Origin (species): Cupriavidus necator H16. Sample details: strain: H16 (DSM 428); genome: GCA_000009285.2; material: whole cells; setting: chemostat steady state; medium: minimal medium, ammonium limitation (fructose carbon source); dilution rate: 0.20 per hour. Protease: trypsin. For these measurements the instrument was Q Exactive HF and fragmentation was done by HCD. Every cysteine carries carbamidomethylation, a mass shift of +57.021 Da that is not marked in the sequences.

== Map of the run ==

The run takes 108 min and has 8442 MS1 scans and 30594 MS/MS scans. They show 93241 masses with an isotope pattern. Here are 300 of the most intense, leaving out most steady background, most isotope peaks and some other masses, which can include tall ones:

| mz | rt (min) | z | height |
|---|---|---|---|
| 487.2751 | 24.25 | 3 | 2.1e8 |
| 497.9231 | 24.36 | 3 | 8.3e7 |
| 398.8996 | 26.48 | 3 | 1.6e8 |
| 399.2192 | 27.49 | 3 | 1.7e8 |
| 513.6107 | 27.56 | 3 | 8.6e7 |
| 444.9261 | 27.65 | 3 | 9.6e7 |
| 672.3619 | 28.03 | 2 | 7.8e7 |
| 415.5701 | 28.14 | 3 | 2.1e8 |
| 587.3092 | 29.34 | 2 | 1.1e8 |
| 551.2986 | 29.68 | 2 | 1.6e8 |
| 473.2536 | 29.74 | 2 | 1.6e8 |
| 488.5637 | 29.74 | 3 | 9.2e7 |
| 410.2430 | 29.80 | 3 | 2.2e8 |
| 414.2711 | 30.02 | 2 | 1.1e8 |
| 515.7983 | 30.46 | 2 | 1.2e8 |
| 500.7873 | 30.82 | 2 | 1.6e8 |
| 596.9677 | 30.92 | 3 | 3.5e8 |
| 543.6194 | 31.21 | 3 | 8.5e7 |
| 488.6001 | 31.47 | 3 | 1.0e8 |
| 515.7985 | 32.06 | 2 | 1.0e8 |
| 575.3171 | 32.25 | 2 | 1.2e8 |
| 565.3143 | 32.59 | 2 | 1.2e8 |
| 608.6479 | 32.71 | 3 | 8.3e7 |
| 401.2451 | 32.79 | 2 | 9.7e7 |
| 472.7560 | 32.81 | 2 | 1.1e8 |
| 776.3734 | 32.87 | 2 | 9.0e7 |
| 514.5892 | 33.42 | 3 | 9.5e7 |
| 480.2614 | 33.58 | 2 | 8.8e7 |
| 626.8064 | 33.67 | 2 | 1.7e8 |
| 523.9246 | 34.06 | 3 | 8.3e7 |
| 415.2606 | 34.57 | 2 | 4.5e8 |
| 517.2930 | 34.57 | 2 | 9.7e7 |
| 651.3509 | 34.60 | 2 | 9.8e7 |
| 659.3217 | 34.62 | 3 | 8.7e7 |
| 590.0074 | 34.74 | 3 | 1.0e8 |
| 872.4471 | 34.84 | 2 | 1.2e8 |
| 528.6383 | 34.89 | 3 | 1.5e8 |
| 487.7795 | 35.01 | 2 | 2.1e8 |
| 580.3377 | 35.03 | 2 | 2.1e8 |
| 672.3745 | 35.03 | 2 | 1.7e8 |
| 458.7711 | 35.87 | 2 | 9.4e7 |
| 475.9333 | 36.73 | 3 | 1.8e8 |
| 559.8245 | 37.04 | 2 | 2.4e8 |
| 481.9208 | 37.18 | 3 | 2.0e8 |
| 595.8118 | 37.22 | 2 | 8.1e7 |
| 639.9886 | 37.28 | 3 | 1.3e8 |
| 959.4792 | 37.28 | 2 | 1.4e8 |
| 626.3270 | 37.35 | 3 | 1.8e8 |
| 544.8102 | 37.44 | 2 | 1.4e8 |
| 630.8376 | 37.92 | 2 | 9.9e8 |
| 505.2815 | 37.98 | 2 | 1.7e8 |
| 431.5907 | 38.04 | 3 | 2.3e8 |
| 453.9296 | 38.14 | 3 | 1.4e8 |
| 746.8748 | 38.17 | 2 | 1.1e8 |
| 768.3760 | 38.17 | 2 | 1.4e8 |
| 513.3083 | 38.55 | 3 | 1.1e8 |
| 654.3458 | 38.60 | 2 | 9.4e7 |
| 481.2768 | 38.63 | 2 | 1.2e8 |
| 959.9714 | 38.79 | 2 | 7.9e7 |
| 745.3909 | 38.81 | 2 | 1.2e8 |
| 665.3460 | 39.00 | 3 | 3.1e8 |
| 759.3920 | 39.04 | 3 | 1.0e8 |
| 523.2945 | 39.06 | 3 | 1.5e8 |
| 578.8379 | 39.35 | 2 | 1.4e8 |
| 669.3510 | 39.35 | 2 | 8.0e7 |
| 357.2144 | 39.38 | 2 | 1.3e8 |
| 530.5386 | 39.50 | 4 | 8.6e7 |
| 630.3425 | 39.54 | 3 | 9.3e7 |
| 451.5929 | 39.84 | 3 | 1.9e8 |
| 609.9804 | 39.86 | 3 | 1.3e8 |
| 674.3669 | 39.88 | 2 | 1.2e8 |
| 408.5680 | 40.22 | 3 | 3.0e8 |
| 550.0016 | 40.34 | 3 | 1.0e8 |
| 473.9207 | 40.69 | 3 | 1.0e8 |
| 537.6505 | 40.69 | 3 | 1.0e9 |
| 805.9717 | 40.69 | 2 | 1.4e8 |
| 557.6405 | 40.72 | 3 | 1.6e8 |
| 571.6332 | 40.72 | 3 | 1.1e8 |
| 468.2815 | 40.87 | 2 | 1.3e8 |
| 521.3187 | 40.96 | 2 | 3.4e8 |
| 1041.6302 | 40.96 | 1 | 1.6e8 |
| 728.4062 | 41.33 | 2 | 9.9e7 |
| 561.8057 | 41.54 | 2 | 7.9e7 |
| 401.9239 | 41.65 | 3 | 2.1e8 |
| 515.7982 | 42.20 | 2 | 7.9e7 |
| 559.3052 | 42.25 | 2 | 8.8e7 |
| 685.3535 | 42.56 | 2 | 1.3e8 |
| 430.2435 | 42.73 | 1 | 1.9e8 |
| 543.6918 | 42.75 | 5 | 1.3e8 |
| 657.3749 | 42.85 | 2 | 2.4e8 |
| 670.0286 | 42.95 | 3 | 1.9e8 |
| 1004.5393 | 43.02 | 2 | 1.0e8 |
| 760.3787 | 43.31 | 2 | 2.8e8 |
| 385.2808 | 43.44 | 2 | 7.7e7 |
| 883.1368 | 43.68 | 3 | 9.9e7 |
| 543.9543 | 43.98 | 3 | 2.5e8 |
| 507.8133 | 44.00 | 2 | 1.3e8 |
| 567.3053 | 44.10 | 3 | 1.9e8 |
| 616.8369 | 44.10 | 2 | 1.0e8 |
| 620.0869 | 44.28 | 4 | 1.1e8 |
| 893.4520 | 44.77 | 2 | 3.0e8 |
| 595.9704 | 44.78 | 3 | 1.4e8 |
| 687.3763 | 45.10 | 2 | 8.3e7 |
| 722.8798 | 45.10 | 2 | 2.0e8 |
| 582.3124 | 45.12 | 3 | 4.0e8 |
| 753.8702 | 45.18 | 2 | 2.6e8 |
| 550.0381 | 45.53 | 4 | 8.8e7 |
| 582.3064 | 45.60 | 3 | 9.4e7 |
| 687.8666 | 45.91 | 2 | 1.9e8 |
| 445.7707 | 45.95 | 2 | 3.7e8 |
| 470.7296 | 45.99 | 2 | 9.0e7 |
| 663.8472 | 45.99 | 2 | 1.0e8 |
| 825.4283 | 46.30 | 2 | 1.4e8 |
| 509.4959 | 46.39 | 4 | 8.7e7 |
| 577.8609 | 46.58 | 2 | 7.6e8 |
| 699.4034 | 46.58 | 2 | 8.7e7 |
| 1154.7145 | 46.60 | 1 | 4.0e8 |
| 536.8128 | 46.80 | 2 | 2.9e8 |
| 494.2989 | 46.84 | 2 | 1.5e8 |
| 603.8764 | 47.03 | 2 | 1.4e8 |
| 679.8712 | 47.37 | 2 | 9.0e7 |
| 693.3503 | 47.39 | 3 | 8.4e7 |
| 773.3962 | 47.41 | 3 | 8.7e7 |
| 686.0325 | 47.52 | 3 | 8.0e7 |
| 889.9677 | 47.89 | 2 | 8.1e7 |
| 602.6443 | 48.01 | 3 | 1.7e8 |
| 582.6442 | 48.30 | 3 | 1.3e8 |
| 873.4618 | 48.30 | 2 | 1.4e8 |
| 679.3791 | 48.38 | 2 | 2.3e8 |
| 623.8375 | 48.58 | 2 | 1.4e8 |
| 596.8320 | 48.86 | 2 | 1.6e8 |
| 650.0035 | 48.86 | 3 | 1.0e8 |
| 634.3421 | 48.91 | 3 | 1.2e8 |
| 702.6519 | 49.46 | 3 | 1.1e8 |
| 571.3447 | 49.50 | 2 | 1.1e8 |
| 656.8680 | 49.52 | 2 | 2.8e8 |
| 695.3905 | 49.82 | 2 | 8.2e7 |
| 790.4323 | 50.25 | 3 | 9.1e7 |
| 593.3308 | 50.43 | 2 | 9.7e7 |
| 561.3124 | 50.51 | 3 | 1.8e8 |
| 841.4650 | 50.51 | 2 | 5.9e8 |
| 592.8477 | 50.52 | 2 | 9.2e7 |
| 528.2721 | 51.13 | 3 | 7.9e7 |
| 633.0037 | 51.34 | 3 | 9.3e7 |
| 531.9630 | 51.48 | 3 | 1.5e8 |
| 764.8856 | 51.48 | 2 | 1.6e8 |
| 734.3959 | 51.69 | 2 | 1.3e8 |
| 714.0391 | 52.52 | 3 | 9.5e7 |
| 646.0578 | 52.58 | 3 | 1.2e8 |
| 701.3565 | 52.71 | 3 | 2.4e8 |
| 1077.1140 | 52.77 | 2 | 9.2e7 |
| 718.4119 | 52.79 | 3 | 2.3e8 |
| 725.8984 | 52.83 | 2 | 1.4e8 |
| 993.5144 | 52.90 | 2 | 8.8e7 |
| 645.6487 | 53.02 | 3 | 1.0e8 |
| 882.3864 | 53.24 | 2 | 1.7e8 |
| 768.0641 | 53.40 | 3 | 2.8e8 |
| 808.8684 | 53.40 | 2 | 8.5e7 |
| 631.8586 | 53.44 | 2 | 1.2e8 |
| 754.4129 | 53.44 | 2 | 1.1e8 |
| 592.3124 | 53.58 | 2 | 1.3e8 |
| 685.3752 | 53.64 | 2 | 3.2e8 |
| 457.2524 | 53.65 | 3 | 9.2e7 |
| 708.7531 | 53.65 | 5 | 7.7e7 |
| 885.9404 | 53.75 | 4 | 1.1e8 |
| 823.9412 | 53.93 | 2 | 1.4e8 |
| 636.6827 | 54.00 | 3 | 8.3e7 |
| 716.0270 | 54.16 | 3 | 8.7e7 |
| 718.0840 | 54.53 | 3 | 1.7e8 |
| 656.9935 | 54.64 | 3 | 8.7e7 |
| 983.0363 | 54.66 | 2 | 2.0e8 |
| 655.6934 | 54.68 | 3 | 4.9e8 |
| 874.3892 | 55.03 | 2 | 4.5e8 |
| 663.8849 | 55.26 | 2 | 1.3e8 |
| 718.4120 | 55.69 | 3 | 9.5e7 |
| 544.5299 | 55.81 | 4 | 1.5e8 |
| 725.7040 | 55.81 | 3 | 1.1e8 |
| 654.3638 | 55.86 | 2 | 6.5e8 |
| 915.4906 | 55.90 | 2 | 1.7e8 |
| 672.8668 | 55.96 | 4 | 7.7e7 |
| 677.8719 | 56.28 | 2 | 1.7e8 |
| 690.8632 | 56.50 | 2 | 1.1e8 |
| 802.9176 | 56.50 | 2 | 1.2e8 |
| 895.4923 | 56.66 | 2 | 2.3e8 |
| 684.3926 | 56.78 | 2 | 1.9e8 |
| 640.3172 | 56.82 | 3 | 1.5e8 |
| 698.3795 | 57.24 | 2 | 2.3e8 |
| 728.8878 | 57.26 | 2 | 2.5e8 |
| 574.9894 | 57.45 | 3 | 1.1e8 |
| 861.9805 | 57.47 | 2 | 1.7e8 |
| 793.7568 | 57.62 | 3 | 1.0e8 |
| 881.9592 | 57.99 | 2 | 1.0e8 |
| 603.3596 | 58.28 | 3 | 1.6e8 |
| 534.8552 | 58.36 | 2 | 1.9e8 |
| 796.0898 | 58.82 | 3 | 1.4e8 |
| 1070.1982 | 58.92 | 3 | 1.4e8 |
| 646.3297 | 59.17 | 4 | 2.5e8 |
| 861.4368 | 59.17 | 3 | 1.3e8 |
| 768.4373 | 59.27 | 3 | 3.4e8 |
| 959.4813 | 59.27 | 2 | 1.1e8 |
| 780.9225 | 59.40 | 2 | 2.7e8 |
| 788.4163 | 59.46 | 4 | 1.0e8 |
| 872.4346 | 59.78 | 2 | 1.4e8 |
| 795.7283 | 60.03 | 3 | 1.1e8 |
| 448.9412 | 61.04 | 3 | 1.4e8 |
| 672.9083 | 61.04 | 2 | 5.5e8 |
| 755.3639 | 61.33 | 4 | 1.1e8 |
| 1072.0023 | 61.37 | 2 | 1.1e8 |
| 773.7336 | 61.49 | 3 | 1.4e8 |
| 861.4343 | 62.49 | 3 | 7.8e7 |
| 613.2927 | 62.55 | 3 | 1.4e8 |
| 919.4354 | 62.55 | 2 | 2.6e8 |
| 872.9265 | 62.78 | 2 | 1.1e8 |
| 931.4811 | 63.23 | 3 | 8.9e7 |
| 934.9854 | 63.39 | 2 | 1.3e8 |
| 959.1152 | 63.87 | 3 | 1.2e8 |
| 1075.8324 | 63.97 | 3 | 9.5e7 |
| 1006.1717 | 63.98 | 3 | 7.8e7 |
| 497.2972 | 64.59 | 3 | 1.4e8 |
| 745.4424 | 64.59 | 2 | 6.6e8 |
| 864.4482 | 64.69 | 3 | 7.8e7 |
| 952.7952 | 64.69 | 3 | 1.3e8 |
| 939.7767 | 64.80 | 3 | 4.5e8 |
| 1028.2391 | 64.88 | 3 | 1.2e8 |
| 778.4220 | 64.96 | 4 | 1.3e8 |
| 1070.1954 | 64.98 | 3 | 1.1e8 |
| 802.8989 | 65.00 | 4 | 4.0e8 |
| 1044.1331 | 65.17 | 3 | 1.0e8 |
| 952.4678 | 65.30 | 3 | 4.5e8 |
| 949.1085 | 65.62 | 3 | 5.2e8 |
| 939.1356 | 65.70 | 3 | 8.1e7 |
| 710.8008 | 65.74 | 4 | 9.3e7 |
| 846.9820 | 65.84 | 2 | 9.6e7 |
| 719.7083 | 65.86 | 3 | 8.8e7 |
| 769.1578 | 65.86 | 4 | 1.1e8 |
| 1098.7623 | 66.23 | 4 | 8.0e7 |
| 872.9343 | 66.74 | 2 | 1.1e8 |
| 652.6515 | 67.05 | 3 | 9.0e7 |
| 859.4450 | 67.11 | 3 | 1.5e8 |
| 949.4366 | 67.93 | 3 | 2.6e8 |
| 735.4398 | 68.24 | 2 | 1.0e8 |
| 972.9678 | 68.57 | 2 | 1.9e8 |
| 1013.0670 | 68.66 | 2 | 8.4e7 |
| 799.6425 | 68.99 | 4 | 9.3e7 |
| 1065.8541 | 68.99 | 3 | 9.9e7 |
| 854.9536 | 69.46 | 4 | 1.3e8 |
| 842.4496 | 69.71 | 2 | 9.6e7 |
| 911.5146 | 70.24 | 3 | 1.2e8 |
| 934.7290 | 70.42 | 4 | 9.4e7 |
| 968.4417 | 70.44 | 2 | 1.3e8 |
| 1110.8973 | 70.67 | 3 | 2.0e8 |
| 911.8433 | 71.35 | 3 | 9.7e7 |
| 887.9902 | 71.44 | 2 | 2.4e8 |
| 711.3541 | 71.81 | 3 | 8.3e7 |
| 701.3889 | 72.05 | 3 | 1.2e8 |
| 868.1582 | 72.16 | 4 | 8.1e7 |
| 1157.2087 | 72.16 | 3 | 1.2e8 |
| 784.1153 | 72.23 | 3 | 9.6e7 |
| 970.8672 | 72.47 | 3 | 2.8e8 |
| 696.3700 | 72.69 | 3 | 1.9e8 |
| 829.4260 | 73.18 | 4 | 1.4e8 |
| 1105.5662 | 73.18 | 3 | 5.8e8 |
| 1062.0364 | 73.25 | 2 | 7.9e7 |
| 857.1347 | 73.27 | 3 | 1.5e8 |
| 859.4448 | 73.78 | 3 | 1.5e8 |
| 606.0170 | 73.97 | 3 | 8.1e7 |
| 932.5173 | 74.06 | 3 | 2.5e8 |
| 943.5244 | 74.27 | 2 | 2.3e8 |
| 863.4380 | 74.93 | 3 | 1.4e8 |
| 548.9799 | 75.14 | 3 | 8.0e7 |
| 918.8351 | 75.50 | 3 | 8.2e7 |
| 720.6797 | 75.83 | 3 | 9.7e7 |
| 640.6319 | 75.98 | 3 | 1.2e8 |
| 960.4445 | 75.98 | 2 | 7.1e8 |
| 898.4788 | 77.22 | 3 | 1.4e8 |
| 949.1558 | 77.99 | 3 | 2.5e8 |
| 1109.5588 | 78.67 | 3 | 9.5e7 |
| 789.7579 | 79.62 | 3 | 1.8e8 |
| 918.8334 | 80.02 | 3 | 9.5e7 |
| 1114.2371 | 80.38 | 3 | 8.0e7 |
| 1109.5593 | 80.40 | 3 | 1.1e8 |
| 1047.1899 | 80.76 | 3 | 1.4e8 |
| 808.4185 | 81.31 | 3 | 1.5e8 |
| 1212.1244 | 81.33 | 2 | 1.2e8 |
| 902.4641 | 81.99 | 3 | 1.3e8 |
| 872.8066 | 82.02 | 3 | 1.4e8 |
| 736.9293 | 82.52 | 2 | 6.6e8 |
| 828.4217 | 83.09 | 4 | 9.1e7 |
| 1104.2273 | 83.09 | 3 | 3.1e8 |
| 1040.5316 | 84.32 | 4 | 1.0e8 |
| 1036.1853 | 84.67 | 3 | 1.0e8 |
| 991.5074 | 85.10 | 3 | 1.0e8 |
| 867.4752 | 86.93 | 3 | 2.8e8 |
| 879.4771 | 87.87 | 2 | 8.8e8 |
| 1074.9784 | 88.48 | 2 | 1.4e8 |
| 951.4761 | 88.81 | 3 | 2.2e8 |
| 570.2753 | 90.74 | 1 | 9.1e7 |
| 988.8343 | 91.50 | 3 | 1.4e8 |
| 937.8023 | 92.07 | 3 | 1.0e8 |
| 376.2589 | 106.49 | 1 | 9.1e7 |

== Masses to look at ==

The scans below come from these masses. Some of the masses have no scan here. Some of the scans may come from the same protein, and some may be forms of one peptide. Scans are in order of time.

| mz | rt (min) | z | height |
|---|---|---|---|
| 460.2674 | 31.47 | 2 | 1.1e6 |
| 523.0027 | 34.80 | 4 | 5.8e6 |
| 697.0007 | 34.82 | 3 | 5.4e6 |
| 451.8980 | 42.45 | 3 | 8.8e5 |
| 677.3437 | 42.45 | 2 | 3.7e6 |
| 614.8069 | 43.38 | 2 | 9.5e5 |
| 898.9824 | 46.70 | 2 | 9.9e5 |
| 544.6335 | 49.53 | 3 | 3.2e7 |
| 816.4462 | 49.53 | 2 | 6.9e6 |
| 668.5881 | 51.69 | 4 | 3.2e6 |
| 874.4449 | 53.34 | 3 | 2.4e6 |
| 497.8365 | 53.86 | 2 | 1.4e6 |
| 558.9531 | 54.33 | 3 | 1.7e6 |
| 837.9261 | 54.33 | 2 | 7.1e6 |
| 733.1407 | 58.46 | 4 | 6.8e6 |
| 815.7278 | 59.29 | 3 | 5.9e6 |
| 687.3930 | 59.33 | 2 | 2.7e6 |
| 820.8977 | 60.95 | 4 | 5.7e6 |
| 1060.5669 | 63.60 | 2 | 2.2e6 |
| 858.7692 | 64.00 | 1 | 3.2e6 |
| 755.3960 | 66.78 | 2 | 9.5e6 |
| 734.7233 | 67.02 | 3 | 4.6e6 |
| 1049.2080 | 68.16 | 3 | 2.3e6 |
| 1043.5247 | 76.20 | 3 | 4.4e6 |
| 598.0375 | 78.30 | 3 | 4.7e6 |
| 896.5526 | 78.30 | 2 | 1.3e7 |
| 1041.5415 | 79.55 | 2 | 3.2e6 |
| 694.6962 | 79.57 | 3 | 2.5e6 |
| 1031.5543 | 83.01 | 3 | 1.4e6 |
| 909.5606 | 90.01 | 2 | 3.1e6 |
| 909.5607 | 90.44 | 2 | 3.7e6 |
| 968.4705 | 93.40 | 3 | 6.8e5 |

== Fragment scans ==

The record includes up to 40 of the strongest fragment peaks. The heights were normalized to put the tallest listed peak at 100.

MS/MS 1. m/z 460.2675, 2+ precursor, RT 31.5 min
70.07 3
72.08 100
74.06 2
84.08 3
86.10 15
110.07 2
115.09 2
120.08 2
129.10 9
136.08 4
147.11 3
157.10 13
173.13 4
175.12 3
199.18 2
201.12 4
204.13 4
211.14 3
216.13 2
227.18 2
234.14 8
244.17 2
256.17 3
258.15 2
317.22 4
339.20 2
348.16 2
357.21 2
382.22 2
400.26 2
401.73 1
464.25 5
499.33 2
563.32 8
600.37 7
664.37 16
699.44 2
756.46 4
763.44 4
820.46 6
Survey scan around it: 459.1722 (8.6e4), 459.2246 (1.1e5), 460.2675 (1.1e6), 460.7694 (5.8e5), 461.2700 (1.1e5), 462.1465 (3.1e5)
Identified fragments: no ion series assigned
Proposed peptides: no reliable match

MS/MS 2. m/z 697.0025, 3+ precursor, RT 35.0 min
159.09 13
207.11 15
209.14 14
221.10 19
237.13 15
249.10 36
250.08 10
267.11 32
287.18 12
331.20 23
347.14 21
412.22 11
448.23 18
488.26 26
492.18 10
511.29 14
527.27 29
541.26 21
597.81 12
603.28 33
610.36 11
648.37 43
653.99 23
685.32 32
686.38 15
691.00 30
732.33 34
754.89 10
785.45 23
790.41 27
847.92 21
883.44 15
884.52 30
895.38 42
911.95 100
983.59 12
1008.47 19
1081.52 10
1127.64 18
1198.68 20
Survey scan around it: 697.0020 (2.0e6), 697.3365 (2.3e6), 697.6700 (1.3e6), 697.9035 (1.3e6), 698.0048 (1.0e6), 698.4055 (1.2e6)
Identified fragments: 249.10 -> b2-H2O, 267.11 -> b2, 287.18 -> y4++, 492.18 -> b5-H2O, 653.99 -> y17+++, 691.00 -> precursor-H2O+++, 754.89 -> y12++, 790.41 -> y13++, 847.92 -> y14++, 883.44 -> y15++, 911.95 -> y16++
Proposed peptides:
* EHGADALINYSTEDLRER: 90%
From: NADPH:quinone oxidoreductase (H16_A2377, Q0K949)
Likely interfering peptide: VPAGSVVVAGNLPSK (2+, m/z 697.90): 331.20 -> y3, 412.22 -> b5, 511.29 -> b6, 610.36 -> b7, 686.38 -> y7, 785.45 -> y8, 884.52 -> y9, 983.59 -> y10, 1127.64 -> y12, 1198.68 -> y13

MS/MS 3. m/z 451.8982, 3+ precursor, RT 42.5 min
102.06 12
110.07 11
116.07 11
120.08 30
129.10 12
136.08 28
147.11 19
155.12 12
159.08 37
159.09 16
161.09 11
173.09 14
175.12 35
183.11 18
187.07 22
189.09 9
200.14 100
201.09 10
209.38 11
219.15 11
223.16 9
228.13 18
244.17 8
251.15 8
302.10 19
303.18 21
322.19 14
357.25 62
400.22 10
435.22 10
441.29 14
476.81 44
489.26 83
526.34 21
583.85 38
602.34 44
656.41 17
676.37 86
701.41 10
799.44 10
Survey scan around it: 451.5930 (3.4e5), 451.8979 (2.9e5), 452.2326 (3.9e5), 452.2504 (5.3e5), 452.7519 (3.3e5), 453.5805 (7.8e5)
Identified fragments: 102.06 -> immonium E, 136.08 -> immonium Y, 159.09 -> immonium W, 161.09 -> a2, 175.12 -> y1, 189.09 -> b2, 303.18 -> y2, 489.26 -> y3, 602.34 -> y4, 701.41 -> y5
Proposed peptides:
* STYTAEVLWQR: 99%
From: General stress protein 17O (H16_A3624, Q0K5P0)

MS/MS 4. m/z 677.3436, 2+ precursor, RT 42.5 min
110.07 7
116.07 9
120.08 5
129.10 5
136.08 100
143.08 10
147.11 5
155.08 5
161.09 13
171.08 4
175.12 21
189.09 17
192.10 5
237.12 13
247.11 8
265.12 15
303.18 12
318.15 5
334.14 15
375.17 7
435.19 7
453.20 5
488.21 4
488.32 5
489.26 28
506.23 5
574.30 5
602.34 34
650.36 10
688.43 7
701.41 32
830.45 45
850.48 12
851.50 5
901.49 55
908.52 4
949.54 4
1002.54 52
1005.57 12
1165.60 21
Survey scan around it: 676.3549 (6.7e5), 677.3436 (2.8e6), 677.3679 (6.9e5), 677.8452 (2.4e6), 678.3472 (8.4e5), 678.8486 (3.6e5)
The same neutral mass as scan 3, at another charge and at about the same time. Recurring here: scan 3's b2, y1, y2, y3, y4 and y5.
Identified fragments: 136.08 -> immonium Y, 161.09 -> a2, 171.08 -> b2-H2O, 175.12 -> y1, 189.09 -> b2, 237.12 -> int TY-CO, 247.11 -> int TY-H2O, 265.12 -> int TY, 303.18 -> y2, 334.14 -> b3-H2O, 435.19 -> b4-H2O, 453.20 -> b4, 489.26 -> y3, 506.23 -> b5-H2O, 574.30 -> y9-H2O++, 602.34 -> y4, 701.41 -> y5, 830.45 -> y6, 901.49 -> y7, 1002.54 -> y8, 1165.60 -> y9
Proposed peptides:
* STYTAEVLWQR: 99%
From: General stress protein 17O (H16_A3624, Q0K5P0)

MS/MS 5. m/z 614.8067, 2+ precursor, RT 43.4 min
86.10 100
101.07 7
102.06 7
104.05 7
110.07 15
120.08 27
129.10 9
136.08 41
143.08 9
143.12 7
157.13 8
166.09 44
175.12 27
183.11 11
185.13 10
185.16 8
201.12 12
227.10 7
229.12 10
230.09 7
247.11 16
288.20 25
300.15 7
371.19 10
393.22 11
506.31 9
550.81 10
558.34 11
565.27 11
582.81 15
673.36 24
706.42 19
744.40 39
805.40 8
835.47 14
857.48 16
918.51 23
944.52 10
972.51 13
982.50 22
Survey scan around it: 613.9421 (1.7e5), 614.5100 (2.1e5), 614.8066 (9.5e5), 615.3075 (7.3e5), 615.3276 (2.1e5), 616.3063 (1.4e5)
Identified fragments: 86.10 -> immonium L/I, 102.06 -> immonium E, 104.05 -> immonium M, 120.08 -> immonium F, 175.12 -> y1, 183.11 -> b2-CH4SO, 247.11 -> b2, 393.22 -> y3, 506.31 -> y4, 565.27 -> y9++, 582.81 -> precursor-CH4SO++, 706.42 -> y6, 835.47 -> y7, 918.51 -> y8-CH4SO, 982.50 -> y8
Proposed peptides:
* VM(ox)M(ox)ESLLAFR: 99%
From: Delta-aminolevulinic acid dehydratase (hemB, Q0K650)
Likely interfering peptide: AALDLADAGIAAR (2+, m/z 614.34): 143.08 -> b2, 371.19 -> b4, 558.34 -> y6, 673.36 -> y7, 744.40 -> y8, 857.48 -> y9, 972.51 -> y10

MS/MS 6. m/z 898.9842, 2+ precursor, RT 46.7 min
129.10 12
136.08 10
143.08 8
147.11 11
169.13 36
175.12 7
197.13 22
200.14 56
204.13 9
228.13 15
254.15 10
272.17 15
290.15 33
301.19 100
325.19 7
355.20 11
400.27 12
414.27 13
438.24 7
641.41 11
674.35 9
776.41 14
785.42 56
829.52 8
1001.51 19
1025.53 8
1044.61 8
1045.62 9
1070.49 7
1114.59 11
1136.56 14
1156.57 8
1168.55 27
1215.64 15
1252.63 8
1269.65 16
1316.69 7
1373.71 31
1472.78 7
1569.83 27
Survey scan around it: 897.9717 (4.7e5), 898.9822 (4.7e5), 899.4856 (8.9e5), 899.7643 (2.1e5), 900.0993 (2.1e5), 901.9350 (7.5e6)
Identified fragments: 129.10 -> y1-H2O, 147.11 -> y1, 169.13 -> int PV-CO, 197.13 -> int PV, 200.14 -> a2, 204.13 -> y2, 228.13 -> b2, 254.15 -> int PVG, 301.19 -> y3, 325.19 -> b3, 355.20 -> int PVGT, 414.27 -> y4, 674.35 -> y6, 776.41 -> y15-H2O++, 785.42 -> y15++, 1001.51 -> y9, 1114.59 -> y10, 1215.64 -> y11, 1316.69 -> y12, 1373.71 -> y13, 1472.78 -> y14, 1569.83 -> y15
Proposed peptides:
* NIPVGTTINNVEMLPGK: 99%
From: Large ribosomal subunit protein uL2 (rplB, Q0K622)

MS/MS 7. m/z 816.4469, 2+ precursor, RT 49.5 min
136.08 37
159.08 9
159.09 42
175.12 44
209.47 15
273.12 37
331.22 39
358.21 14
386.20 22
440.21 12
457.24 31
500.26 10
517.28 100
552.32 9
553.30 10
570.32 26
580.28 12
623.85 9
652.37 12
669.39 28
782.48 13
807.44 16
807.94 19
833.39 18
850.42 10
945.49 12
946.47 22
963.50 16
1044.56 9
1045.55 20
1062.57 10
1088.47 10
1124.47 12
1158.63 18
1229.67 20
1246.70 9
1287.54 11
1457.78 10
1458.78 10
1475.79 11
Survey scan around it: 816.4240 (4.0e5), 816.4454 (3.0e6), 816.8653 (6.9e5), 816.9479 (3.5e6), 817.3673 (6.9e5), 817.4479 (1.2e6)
Identified fragments: 159.08 -> b2, 175.12 -> y1, 273.12 -> b3, 331.22 -> y2, 358.21 -> a4, 386.20 -> b4, 440.21 -> b5-NH3, 457.24 -> b5, 500.26 -> y4-NH3, 517.28 -> y4, 552.32 -> b6-H2O, 553.30 -> b6-NH3, 570.32 -> b6, 623.85 -> y11++, 652.37 -> b7-NH3, 669.39 -> b7, 782.48 -> b8, 807.44 -> precursor-H2O++, 807.94 -> precursor-NH3++, 833.39 -> y7-NH3, 850.42 -> y7, 945.49 -> y8-H2O, 946.47 -> y8-NH3, 963.50 -> y8, 1044.56 -> y9-H2O, 1045.55 -> y9-NH3, 1062.57 -> y9, 1158.63 -> y10-NH3, 1229.67 -> y11-NH3, 1246.70 -> y11, 1457.78 -> b14, 1458.78 -> b14 isotope
Proposed peptides:
* SANIALVLFADGERR: 99%
From: Large ribosomal subunit protein uL2 (rplB, Q0K622)

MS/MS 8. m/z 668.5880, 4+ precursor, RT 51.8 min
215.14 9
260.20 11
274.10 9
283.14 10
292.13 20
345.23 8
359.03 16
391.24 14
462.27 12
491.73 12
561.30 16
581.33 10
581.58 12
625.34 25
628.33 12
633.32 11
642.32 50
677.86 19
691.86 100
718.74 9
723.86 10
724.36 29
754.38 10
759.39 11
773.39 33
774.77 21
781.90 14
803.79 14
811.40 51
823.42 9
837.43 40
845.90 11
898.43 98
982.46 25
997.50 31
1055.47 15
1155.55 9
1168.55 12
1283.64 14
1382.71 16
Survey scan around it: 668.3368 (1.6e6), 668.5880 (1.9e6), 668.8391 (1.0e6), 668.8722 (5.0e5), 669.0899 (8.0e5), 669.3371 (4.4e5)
Identified fragments: 260.20 -> y2, 274.10 -> int SGE, 292.13 -> int YQ, 391.24 -> y3, 462.27 -> y4, 625.34 -> y5, 633.32 -> b10-H2O++, 642.32 -> b10++, 691.86 -> b11++, 754.38 -> y6, 773.39 -> b12++, 811.40 -> y7, 837.43 -> b13++, 898.43 -> y8, 997.50 -> y9, 1283.64 -> b10, 1382.71 -> b11
Proposed peptides:
* VKDEFRFPTYVYQVSGEYAMLK as its M+1 isotope: 99%
From: Delta-aminolevulinic acid dehydratase (hemB, Q0K650)

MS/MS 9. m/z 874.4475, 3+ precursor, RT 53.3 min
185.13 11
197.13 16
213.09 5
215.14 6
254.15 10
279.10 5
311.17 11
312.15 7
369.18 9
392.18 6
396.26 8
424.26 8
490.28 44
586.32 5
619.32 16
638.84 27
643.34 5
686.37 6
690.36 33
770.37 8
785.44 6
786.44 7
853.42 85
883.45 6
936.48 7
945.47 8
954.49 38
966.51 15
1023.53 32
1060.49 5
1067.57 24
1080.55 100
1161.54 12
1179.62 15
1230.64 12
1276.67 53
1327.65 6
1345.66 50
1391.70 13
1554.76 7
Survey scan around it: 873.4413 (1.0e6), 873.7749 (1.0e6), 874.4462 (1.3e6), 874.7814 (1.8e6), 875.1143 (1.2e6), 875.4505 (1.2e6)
Identified fragments: 185.13 -> b2, 197.13 -> int PV, 213.09 -> int PD, 215.14 -> int LT, 254.15 -> int PVG, 279.10 -> int YD, 311.17 -> int PVGG, 312.15 -> int PDV, 369.18 -> int GPDV, 392.18 -> int IYD, 424.26 -> int PVGGI, 490.28 -> y4, 586.32 -> b6, 619.32 -> y5, 638.84 -> y12++, 643.34 -> b7, 690.36 -> y6, 853.42 -> y7, 936.48 -> b10-H2O, 954.49 -> b10, 966.51 -> y8, 1023.53 -> y9, 1067.57 -> b11, 1080.55 -> y10, 1179.62 -> y11, 1230.64 -> b12, 1276.67 -> y12, 1327.65 -> b13-H2O, 1345.66 -> b13, 1391.70 -> y13, 1554.76 -> y14
Proposed peptides:
* ALTDGKGPDVIYDPVGGIYAEPAFR: 99%
From: NADPH:quinone oxidoreductase (H16_A2377, Q0K949)

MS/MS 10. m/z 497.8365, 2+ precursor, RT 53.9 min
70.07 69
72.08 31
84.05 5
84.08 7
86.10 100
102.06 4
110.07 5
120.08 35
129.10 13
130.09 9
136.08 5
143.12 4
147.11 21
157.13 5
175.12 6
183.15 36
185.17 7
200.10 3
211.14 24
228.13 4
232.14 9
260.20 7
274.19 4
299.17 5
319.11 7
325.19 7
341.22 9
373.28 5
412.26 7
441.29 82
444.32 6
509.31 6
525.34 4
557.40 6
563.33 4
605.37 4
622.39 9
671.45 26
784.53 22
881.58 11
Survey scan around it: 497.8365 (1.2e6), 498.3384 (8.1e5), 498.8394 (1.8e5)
Identified fragments: 70.07 -> immonium P, 84.08 -> immonium K-NH3, 86.10 -> immonium L/I, 129.10 -> y1-H2O, 130.09 -> y1-NH3, 147.11 -> y1, 183.15 -> a2, 211.14 -> b2, 228.13 -> int LN, 260.20 -> y2, 299.17 -> int NLA, 325.19 -> int PLN, 341.22 -> int LNL, 373.28 -> y3, 412.26 -> int LNLA, 441.29 -> y8++, 444.32 -> y4, 509.31 -> int PLNLA, 557.40 -> y5, 605.37 -> b6-NH3, 622.39 -> b6, 671.45 -> y6, 784.53 -> y7, 881.58 -> y8
Proposed peptides:
* LPLNLALLK: 99%
From: NADPH:quinone oxidoreductase (H16_A2377, Q0K949)

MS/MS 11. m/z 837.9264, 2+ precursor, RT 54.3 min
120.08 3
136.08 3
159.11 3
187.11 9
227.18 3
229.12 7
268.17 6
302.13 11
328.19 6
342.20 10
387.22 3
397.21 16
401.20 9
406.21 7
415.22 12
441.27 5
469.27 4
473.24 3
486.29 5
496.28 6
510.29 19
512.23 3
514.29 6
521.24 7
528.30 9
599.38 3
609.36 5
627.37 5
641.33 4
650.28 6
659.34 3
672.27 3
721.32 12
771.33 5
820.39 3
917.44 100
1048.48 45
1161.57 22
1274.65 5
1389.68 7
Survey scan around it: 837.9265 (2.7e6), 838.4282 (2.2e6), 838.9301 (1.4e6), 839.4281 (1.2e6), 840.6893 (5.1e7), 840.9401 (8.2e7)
Identified fragments: 159.11 -> a2, 187.11 -> b2, 227.18 -> int LL, 229.12 -> int DL, 268.17 -> b3-H2O, 302.13 -> int SVD, 328.19 -> int VDL, 342.20 -> int DLL, 397.21 -> int PVAE, 401.20 -> b4, 406.21 -> y3, 415.22 -> int SVDL, 441.27 -> int VDLL, 473.24 -> int DLLM, 486.29 -> a5, 496.28 -> b5-H2O, 512.23 -> int PVAED, 514.29 -> b5, 521.24 -> y4, 599.38 -> a6, 609.36 -> b6-H2O, 627.37 -> b6, 650.28 -> y5, 672.27 -> int PVAEDC, 721.32 -> y6, 820.39 -> y7, 917.44 -> y8, 1048.48 -> y9, 1161.57 -> y10, 1274.65 -> y11, 1389.68 -> y12
Proposed peptides:
* VSVDLLMPVAEDCVK: 99%
From: Delta-aminolevulinic acid dehydratase (hemB, Q0K650)

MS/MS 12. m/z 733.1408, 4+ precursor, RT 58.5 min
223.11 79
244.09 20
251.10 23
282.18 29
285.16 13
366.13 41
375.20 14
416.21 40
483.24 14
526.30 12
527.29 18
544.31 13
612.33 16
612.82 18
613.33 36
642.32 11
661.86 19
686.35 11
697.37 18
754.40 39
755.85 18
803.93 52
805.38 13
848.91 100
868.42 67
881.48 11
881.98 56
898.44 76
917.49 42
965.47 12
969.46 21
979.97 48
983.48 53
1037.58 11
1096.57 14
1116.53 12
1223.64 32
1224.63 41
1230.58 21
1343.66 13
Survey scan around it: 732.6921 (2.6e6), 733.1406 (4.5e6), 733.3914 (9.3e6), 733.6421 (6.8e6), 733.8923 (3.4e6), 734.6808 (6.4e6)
Identified fragments: 244.09 -> int GEG, 282.18 -> b3, 285.16 -> int VNA, 416.21 -> y4, 526.30 -> b5, 544.31 -> y5, 612.33 -> y12++, 612.82 -> y12++ isotope, 613.33 -> b6, 661.86 -> y13++, 697.37 -> y14++, 754.40 -> y15++, 803.93 -> y16++, 881.48 -> y8, 881.98 -> y18++, 917.49 -> y19++, 965.47 -> b10-H2O, 983.48 -> b10, 1037.58 -> y10, 1096.57 -> b11, 1223.64 -> y12, 1224.63 -> b13
Proposed peptides:
* PALPFSPGSELAGVVNAVGEGVTHVKPGDK: 99%
From: NADPH:quinone oxidoreductase (H16_A2377, Q0K949)

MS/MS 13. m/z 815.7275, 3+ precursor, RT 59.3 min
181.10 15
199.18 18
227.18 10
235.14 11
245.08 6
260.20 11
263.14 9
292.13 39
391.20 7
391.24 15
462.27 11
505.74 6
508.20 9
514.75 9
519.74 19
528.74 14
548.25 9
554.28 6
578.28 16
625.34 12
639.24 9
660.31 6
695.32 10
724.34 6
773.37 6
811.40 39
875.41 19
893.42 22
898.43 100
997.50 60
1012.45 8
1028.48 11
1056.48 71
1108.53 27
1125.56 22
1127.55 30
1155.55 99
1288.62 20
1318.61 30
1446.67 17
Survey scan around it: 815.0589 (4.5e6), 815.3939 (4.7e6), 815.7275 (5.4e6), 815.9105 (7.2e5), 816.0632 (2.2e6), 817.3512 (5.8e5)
Identified fragments: 235.14 -> int YV-CO, 245.08 -> b2, 260.20 -> y2, 263.14 -> int YV, 292.13 -> int YQ, 391.20 -> int VYQ, 391.24 -> y3, 462.27 -> y4, 519.74 -> b8-H2O++, 528.74 -> b8++, 548.25 -> b4, 554.28 -> y10-H2O++, 578.28 -> b9++, 625.34 -> y5, 695.32 -> b5, 773.37 -> b12++, 811.40 -> y7, 875.41 -> b7-H2O, 893.42 -> b7, 898.43 -> y8, 997.50 -> y9, 1028.48 -> a8, 1056.48 -> b8, 1108.53 -> y10-NH3, 1125.56 -> y10, 1127.55 -> a9, 1155.55 -> b9, 1288.62 -> y11, 1318.61 -> b10, 1446.67 -> b11
Proposed peptides:
* DEFRFPTYVYQVSGEYAMLK as its M+2 isotope: 99%
From: Delta-aminolevulinic acid dehydratase (hemB, Q0K650)

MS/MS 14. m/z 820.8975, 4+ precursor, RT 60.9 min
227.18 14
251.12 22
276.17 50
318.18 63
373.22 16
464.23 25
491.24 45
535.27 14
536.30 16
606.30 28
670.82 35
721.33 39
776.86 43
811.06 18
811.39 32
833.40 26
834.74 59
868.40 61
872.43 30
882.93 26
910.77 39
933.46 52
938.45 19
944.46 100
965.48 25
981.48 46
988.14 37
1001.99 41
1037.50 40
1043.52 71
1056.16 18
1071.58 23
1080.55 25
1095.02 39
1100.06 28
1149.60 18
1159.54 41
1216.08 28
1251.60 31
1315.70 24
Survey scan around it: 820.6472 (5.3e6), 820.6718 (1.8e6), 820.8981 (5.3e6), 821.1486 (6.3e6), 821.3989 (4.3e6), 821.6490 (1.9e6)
Identified fragments: 276.17 -> y2, 318.18 -> b3, 491.24 -> y8++, 670.82 -> y11++, 776.86 -> y13++, 811.06 -> y21+++, 811.39 -> y21+++ isotope, 833.40 -> y14++, 834.74 -> y22+++, 872.43 -> y23+++, 882.93 -> y15++, 910.77 -> y24+++, 933.46 -> y16++, 944.46 -> y25+++, 981.48 -> y8, 988.14 -> y26+++, 1001.99 -> y17++, 1037.50 -> y18++, 1056.16 -> y28+++, 1095.02 -> y19++, 1159.54 -> y20++, 1216.08 -> y21++, 1251.60 -> y22++
Proposed peptides:
* LGFMTDIALEDAHTVLPDMLDGRYEAETR as its M+1 isotope: 99%
From: NAD kinase (nadK, Q0KCJ8)

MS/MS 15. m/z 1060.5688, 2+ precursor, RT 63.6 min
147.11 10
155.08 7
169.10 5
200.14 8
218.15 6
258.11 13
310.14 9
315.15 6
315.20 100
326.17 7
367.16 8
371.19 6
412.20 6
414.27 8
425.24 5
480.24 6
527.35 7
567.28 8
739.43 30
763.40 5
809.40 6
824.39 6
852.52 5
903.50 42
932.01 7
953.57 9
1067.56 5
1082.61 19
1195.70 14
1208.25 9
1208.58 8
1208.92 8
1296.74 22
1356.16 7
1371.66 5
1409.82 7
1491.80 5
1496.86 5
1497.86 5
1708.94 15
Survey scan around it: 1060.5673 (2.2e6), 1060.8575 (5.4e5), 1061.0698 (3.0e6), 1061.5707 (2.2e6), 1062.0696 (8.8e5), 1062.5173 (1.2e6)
Identified fragments: 147.11 -> y1, 155.08 -> int GP, 169.10 -> int PA, 200.14 -> y2-H2O, 218.15 -> y2, 310.14 -> int PPD, 315.15 -> b3, 315.20 -> y3, 326.17 -> int LPD, 367.16 -> int GPPD, 412.20 -> b4, 414.27 -> y4, 425.24 -> int PDLV, 527.35 -> y5, 739.43 -> y7, 824.39 -> b8, 852.52 -> y8, 903.50 -> y17++, 932.01 -> y18++, 953.57 -> y9, 1082.61 -> y10, 1195.70 -> y11, 1296.74 -> y12, 1409.82 -> y13, 1496.86 -> y14, 1497.86 -> y14 isotope, 1708.94 -> y16
Proposed peptides:
* AWGPPDSLTIETLPDLVPAK: 99%
From: NADPH:quinone oxidoreductase (H16_A2377, Q0K949)

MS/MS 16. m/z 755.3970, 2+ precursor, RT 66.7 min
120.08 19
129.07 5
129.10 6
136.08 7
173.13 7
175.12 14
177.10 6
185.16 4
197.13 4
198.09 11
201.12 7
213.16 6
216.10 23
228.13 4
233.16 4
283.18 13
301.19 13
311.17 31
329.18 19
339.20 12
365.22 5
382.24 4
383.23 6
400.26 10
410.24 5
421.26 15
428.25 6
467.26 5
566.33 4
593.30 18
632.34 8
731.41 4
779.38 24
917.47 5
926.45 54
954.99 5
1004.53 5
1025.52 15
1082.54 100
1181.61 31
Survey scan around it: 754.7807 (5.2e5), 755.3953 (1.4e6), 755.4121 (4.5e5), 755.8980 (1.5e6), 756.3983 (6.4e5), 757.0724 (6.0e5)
Identified fragments: 120.08 -> immonium F, 129.07 -> b2, 173.13 -> int SL-CO, 175.12 -> y1, 185.16 -> int LV-CO, 198.09 -> b3-H2O, 201.12 -> int SL, 213.16 -> int LV, 216.10 -> b3, 301.19 -> a4, 311.17 -> b4-H2O, 329.18 -> b4, 400.26 -> a5, 410.24 -> b5-H2O, 421.26 -> y3, 428.25 -> b5, 467.26 -> b6-H2O, 566.33 -> b7-H2O, 593.30 -> y5, 731.41 -> b8, 779.38 -> y6, 926.45 -> y7, 1025.52 -> y8, 1082.54 -> y9, 1181.61 -> y10
Proposed peptides:
* GASLVGVFWGDFVR: 99%
From: NADPH:quinone oxidoreductase (H16_A2377, Q0K949)

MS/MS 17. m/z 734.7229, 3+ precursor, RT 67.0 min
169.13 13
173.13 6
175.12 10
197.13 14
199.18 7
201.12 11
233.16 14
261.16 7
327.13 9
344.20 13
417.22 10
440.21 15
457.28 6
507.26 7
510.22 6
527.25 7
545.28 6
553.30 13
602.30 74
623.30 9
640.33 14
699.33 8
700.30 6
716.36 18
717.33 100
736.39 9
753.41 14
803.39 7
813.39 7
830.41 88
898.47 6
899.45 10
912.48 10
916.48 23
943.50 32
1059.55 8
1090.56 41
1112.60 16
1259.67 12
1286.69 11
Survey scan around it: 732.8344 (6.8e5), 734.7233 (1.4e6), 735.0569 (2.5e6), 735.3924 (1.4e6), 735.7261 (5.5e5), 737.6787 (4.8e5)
Identified fragments: 169.13 -> int PV-CO, 173.13 -> a2, 175.12 -> y1, 197.13 -> int PV, 201.12 -> b2, 233.16 -> int FI-CO, 261.16 -> int FI, 327.13 -> int PDN, 344.20 -> int PVF, 417.22 -> y3, 440.21 -> int PDNL, 457.28 -> int PVFI, 510.22 -> b5-NH3, 527.25 -> b5, 545.28 -> y4, 553.30 -> int PDNLI, 602.30 -> y5, 623.30 -> b6-NH3, 640.33 -> b6, 700.30 -> y6-NH3, 716.36 -> int PDNLIY, 717.33 -> y6, 736.39 -> b7-NH3, 753.41 -> b7, 813.39 -> y7-NH3, 830.41 -> y7, 898.47 -> b8-H2O, 899.45 -> b8-NH3, 916.48 -> b8, 943.50 -> y8, 1090.56 -> y9, 1112.60 -> b10, 1259.67 -> b11, 1286.69 -> y11
Proposed peptides:
* LSPDNLIYPVFILDGQNQR: 99%
From: Delta-aminolevulinic acid dehydratase (hemB, Q0K650)

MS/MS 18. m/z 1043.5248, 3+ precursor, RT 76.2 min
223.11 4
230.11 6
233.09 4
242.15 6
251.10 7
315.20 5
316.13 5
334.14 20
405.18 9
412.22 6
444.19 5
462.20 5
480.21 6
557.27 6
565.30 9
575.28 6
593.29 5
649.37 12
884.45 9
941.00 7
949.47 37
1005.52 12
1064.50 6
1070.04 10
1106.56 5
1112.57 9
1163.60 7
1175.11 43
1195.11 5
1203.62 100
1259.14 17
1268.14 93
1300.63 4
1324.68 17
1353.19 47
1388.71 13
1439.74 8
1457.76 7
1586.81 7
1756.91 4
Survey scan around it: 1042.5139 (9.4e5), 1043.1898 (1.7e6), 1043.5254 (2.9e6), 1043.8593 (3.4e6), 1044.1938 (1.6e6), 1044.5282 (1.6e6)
Identified fragments: 223.11 -> a2, 230.11 -> int TAG, 233.09 -> b2-H2O, 242.15 -> int AGI, 251.10 -> b2, 334.14 -> b3-H2O, 405.18 -> b4-H2O, 462.20 -> b5-H2O, 480.21 -> b5, 565.30 -> a6, 575.28 -> b6-H2O, 593.29 -> b6, 649.37 -> y5, 884.45 -> y15++, 941.00 -> y16++, 949.47 -> y8, 1005.52 -> y17++, 1064.50 -> y9, 1070.04 -> y18++, 1175.11 -> y20++, 1195.11 -> y21-NH3++, 1203.62 -> y21++, 1259.14 -> y22-H2O++, 1268.14 -> y22++, 1324.68 -> y23++, 1353.19 -> y24++, 1388.71 -> y25++
Proposed peptides:
* YSTAGIEGPLEEIASYILRN(deam)GQDVVFER as its M+1 isotope: 90%
From: NAD kinase (nadK, Q0KCJ8)

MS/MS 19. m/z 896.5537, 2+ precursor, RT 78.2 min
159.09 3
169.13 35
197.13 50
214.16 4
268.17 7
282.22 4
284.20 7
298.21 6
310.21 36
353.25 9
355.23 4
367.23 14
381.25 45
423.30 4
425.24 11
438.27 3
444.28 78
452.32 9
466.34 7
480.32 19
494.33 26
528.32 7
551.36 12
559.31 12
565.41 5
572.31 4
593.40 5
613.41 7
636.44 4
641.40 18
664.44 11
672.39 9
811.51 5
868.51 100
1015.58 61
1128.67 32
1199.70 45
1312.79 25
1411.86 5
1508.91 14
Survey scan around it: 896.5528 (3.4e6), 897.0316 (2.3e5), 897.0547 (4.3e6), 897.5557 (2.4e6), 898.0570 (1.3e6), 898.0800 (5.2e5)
Identified fragments: 169.13 -> int PV-CO, 197.13 -> int PV, 268.17 -> int GIP, 284.20 -> b3, 298.21 -> int IAL, 310.21 -> int IPV, 353.25 -> a4, 367.23 -> int GIPV, 381.25 -> b4, 423.30 -> int IPVI, 425.24 -> int PVID, 444.28 -> y4, 452.32 -> a5, 480.32 -> b5, 494.33 -> int PVIAL, 559.31 -> y5, 565.41 -> a6, 593.40 -> b6, 636.44 -> a7, 641.40 -> int PVIALF, 664.44 -> b7, 672.39 -> y6, 868.51 -> y8, 1015.58 -> y9, 1128.67 -> y10, 1199.70 -> y11, 1312.79 -> y12, 1411.86 -> y13, 1508.91 -> y14
Proposed peptides:
* LGIPVIALFPVIDPSLK: 50%
* LGIPVLALFPVIDPSLK: 50%
These differ only by I and L, which have the same mass.
From: Delta-aminolevulinic acid dehydratase (hemB, Q0K650)

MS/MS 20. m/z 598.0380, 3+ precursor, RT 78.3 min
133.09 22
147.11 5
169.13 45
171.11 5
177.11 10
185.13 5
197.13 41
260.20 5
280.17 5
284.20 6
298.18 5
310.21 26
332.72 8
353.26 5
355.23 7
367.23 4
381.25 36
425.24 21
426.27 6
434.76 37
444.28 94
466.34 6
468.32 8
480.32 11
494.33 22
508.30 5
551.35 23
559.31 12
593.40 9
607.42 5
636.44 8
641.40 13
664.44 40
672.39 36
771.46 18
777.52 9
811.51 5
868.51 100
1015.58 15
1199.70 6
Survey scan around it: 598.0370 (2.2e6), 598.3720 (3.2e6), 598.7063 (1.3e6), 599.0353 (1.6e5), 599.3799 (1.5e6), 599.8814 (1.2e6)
Identified fragments: 147.11 -> y1, 169.13 -> int PV-CO, 171.11 -> b2, 185.13 -> int IA, 197.13 -> int PV, 260.20 -> y2, 280.17 -> int PSL-H2O, 284.20 -> b3, 298.18 -> int PSL, 310.21 -> int IPV, 353.26 -> a4, 367.23 -> int GIPV, 381.25 -> b4, 425.24 -> int PVID, 426.27 -> y4-H2O, 434.76 -> y8++, 444.28 -> y4, 480.32 -> b5, 494.33 -> int PVIAL, 508.30 -> y9++, 559.31 -> y5, 593.40 -> b6, 636.44 -> a7, 641.40 -> int PVIALF, 664.44 -> b7, 672.39 -> y6, 771.46 -> y7, 777.52 -> b8, 811.51 -> y15++, 868.51 -> y8, 1015.58 -> y9, 1199.70 -> y11
Proposed peptides:
* LGIPVIALFPVIDPSLK: 50%
* LGIPVLALFPVIDPSLK: 50%
These differ only by I and L, which have the same mass.
From: Delta-aminolevulinic acid dehydratase (hemB, Q0K650)

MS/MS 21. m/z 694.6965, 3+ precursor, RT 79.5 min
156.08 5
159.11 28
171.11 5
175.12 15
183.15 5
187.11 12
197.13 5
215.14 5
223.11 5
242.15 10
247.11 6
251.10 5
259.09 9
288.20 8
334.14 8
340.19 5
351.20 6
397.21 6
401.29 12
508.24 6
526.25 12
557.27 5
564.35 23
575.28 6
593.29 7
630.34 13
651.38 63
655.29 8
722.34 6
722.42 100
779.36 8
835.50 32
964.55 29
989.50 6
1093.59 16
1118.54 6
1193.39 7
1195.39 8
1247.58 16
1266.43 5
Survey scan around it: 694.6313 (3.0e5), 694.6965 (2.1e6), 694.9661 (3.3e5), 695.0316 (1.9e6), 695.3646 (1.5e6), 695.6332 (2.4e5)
Identified fragments: 171.11 -> int GI, 175.12 -> y1, 223.11 -> a2, 242.15 -> int AGI, 251.10 -> b2, 259.09 -> int EE, 288.20 -> y2, 334.14 -> b3-H2O, 340.19 -> int PLE, 397.21 -> int IEGP, 401.29 -> y3, 564.35 -> y4, 575.28 -> b6-H2O, 593.29 -> b6, 651.38 -> y5, 722.34 -> b7, 722.42 -> y6, 779.36 -> b8, 835.50 -> y7, 964.55 -> y8, 989.50 -> b10, 1093.59 -> y9, 1118.54 -> b11, 1247.58 -> b12
Proposed peptides:
* YSTAGIEGPLEEIASYILR: 99%
From: NAD kinase (nadK, Q0KCJ8)

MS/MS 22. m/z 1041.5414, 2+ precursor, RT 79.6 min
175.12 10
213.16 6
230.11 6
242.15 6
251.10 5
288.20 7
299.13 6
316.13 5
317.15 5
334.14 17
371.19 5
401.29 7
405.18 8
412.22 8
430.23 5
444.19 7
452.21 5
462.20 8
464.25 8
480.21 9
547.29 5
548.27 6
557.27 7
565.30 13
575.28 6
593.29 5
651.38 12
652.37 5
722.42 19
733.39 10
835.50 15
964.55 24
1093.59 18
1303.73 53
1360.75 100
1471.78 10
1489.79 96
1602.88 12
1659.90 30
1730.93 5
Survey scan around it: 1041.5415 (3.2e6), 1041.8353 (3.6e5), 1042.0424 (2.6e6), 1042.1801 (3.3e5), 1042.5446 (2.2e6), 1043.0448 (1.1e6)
Same neutral mass as scan 21, at another charge and at about the same time. Shared peaks include scan 21's y1, y2, y3, y5, y6, y7, y8 and y9.
Identified fragments: 175.12 -> y1, 230.11 -> int TAG, 242.15 -> int AGI, 251.10 -> b2, 288.20 -> y2, 317.15 -> int STAG, 334.14 -> b3-H2O, 371.19 -> int AGIE, 401.29 -> y3, 405.18 -> b4-H2O, 452.21 -> a5, 462.20 -> b5-H2O, 480.21 -> b5, 565.30 -> a6, 575.28 -> b6-H2O, 593.29 -> b6, 651.38 -> y5, 722.42 -> y6, 835.50 -> y7, 964.55 -> y8, 1093.59 -> y9, 1303.73 -> y11, 1360.75 -> y12, 1471.78 -> y13-H2O, 1489.79 -> y13, 1602.88 -> y14, 1659.90 -> y15, 1730.93 -> y16
Proposed peptides:
* YSTAGIEGPLEEIASYILR: 99%
From: NAD kinase (nadK, Q0KCJ8)

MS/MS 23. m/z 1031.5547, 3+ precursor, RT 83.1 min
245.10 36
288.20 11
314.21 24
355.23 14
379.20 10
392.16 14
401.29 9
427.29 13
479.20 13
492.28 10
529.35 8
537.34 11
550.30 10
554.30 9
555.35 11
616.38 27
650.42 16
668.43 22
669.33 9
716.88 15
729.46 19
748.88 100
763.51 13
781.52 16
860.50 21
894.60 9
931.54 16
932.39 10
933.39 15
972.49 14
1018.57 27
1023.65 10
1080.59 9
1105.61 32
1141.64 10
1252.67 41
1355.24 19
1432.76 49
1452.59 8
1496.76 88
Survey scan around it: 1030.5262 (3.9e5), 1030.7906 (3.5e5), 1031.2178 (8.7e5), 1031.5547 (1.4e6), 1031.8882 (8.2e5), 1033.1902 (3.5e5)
Identified fragments: no ion series assigned
Proposed peptides: not identified

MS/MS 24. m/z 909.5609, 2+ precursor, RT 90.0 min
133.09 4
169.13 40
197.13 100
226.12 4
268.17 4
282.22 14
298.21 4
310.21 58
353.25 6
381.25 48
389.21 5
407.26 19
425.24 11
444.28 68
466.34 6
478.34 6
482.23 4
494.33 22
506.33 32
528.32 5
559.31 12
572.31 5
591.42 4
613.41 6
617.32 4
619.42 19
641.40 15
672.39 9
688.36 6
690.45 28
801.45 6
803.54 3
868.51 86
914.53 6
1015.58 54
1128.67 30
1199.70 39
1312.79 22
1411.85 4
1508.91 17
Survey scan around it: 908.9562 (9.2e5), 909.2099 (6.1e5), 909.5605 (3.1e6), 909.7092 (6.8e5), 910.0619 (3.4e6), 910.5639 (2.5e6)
Identified fragments: 169.13 -> a2, 197.13 -> b2, 268.17 -> int GIP, 282.22 -> a3, 298.21 -> int IAL, 310.21 -> b3, 381.25 -> int PVIA, 407.26 -> b4, 425.24 -> int PVID, 444.28 -> y4, 478.34 -> a5, 494.33 -> int PVIAL, 506.33 -> b5, 559.31 -> y5, 591.42 -> a6, 619.42 -> b6, 641.40 -> int PVIALF, 672.39 -> y6, 690.45 -> b7, 803.54 -> b8, 868.51 -> y8, 1015.58 -> y9, 1128.67 -> y10, 1199.70 -> y11, 1312.79 -> y12, 1411.85 -> y13, 1508.91 -> y14
Proposed peptides:
* (+26)-LGIPVIALFPVIDPSLK: 45%
* (+26)-LGIPVLALFPVIDPSLK: 45%
These differ only by I and L, which have the same mass.
From: Delta-aminolevulinic acid dehydratase (hemB, Q0K650)

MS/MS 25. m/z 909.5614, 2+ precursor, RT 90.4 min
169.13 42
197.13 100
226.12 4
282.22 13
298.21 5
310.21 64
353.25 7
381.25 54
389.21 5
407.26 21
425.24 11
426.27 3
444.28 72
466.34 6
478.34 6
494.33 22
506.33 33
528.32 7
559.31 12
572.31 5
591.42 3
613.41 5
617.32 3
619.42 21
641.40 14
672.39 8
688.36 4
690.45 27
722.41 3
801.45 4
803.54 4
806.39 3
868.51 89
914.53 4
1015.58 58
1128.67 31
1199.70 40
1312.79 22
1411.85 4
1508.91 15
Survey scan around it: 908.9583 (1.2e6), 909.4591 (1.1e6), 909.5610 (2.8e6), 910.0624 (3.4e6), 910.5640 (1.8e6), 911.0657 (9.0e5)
Identified fragments: 169.13 -> a2, 197.13 -> b2, 282.22 -> a3, 298.21 -> int IAL, 310.21 -> b3, 381.25 -> int PVIA, 407.26 -> b4, 425.24 -> int PVID, 426.27 -> y4-H2O, 444.28 -> y4, 478.34 -> a5, 494.33 -> int PVIAL, 506.33 -> b5, 559.31 -> y5, 591.42 -> a6, 619.42 -> b6, 641.40 -> int PVIALF, 672.39 -> y6, 690.45 -> b7, 803.54 -> b8, 868.51 -> y8, 1015.58 -> y9, 1128.67 -> y10, 1199.70 -> y11, 1312.79 -> y12, 1411.85 -> y13, 1508.91 -> y14
Proposed peptides:
* (+26)-LGIPVIALFPVIDPSLK: 45%
* (+26)-LGIPVLALFPVIDPSLK: 45%
These differ only by I and L, which have the same mass.
From: Delta-aminolevulinic acid dehydratase (hemB, Q0K650)

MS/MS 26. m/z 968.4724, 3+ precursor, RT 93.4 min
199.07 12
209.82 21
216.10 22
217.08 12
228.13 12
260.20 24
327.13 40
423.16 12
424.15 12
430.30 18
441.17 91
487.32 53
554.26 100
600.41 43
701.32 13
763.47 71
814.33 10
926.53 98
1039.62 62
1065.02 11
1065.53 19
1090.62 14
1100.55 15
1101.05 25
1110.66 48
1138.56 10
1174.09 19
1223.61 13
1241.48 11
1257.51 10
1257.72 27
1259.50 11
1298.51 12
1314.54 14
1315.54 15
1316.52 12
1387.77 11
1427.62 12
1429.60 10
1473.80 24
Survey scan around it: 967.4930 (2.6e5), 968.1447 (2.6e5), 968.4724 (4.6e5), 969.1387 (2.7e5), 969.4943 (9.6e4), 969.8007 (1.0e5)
Identified fragments: no ion series assigned
Proposed peptides: unassigned

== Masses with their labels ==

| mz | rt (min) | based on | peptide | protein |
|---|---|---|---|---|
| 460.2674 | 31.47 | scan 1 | not assigned | - |
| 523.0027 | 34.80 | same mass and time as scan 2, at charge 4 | EHGADALINYSTEDLRER | NADPH:quinone oxidoreductase (Q0K949) |
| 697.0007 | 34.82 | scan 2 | EHGADALINYSTEDLRER | NADPH:quinone oxidoreductase (Q0K949) |
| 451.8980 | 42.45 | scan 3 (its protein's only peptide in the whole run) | STYTAEVLWQR | General stress protein 17O (Q0K5P0) (rests on one peptide) |
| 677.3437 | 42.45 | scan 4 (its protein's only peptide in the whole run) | STYTAEVLWQR | General stress protein 17O (Q0K5P0) (rests on one peptide) |
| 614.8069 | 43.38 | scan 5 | VM(ox)M(ox)ESLLAFR | hemB |
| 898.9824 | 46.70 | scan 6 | NIPVGTTINNVEMLPGK | rplB |
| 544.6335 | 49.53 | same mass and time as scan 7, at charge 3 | SANIALVLFADGERR | rplB |
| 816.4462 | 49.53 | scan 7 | SANIALVLFADGERR | rplB |
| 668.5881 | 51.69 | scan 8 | VKDEFRFPTYVYQVSGEYAMLK as its M+1 isotope | hemB |
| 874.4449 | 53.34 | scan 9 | ALTDGKGPDVIYDPVGGIYAEPAFR | NADPH:quinone oxidoreductase (Q0K949) |
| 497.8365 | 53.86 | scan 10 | LPLNLALLK | NADPH:quinone oxidoreductase (Q0K949) |
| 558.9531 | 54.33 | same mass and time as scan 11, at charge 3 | VSVDLLMPVAEDCVK | hemB |
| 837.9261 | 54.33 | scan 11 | VSVDLLMPVAEDCVK | hemB |
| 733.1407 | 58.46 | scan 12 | PALPFSPGSELAGVVNAVGEGVTHVKPGDK | NADPH:quinone oxidoreductase (Q0K949) |
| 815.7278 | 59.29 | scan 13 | DEFRFPTYVYQVSGEYAMLK as its M+2 isotope | hemB |
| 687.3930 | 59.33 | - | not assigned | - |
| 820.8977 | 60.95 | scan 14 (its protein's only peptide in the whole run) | LGFMTDIALEDAHTVLPDMLDGRYEAETR as its M+1 isotope | nadK (rests on one peptide) |
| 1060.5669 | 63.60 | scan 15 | AWGPPDSLTIETLPDLVPAK | NADPH:quinone oxidoreductase (Q0K949) |
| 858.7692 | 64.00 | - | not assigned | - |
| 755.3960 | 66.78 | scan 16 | GASLVGVFWGDFVR | NADPH:quinone oxidoreductase (Q0K949) |
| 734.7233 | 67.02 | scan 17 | LSPDNLIYPVFILDGQNQR | hemB |
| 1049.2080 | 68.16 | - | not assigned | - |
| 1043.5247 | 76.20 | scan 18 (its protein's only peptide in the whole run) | YSTAGIEGPLEEIASYILRN(deam)GQDVVFER as its M+1 isotope | nadK (rests on one peptide) |
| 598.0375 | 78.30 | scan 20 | LGIPVIALFPVIDPSLK (I or L uncertain) | hemB |
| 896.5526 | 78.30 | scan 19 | LGIPVIALFPVIDPSLK (I or L uncertain) | hemB |
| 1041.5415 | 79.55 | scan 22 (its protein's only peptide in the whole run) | YSTAGIEGPLEEIASYILR | nadK (rests on one peptide) |
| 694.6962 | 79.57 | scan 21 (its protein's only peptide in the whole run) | YSTAGIEGPLEEIASYILR | nadK (rests on one peptide) |
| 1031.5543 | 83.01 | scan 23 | not assigned | - |
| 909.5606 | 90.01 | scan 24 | (+26)-LGIPVIALFPVIDPSLK (I or L uncertain) | hemB |
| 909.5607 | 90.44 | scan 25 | (+26)-LGIPVIALFPVIDPSLK (I or L uncertain) | hemB |
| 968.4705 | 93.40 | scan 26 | not assigned | - |

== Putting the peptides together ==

- Scans 2, 9, 10, 12, 15 and 16: 6 peptides of NADPH:quinone oxidoreductase (H16_A2377, Q0K949). These scans cover residues 8-27, 55-84, 182-199, 202-226 and 247-269 of its 324 residues.
- Scans 5, 8, 11, 13, 17, 19, 20, 24 and 25: 6 peptides of Delta-aminolevulinic acid dehydratase (hemB, Q0K650). These scans cover residues 27-45, 57-88, 266-287 and 300-309 of its 330 residues.
- Scans 6 and 7: 2 peptides of Large ribosomal subunit protein uL2 (rplB, Q0K622). These scans cover residues 89-103 and 135-151 of its 276 residues.
- Scans 14, 18, 21 and 22: 3 peptides of NAD kinase (nadK, Q0KCJ8). These scans cover residues 23-50 and 107-135 of its 305 residues.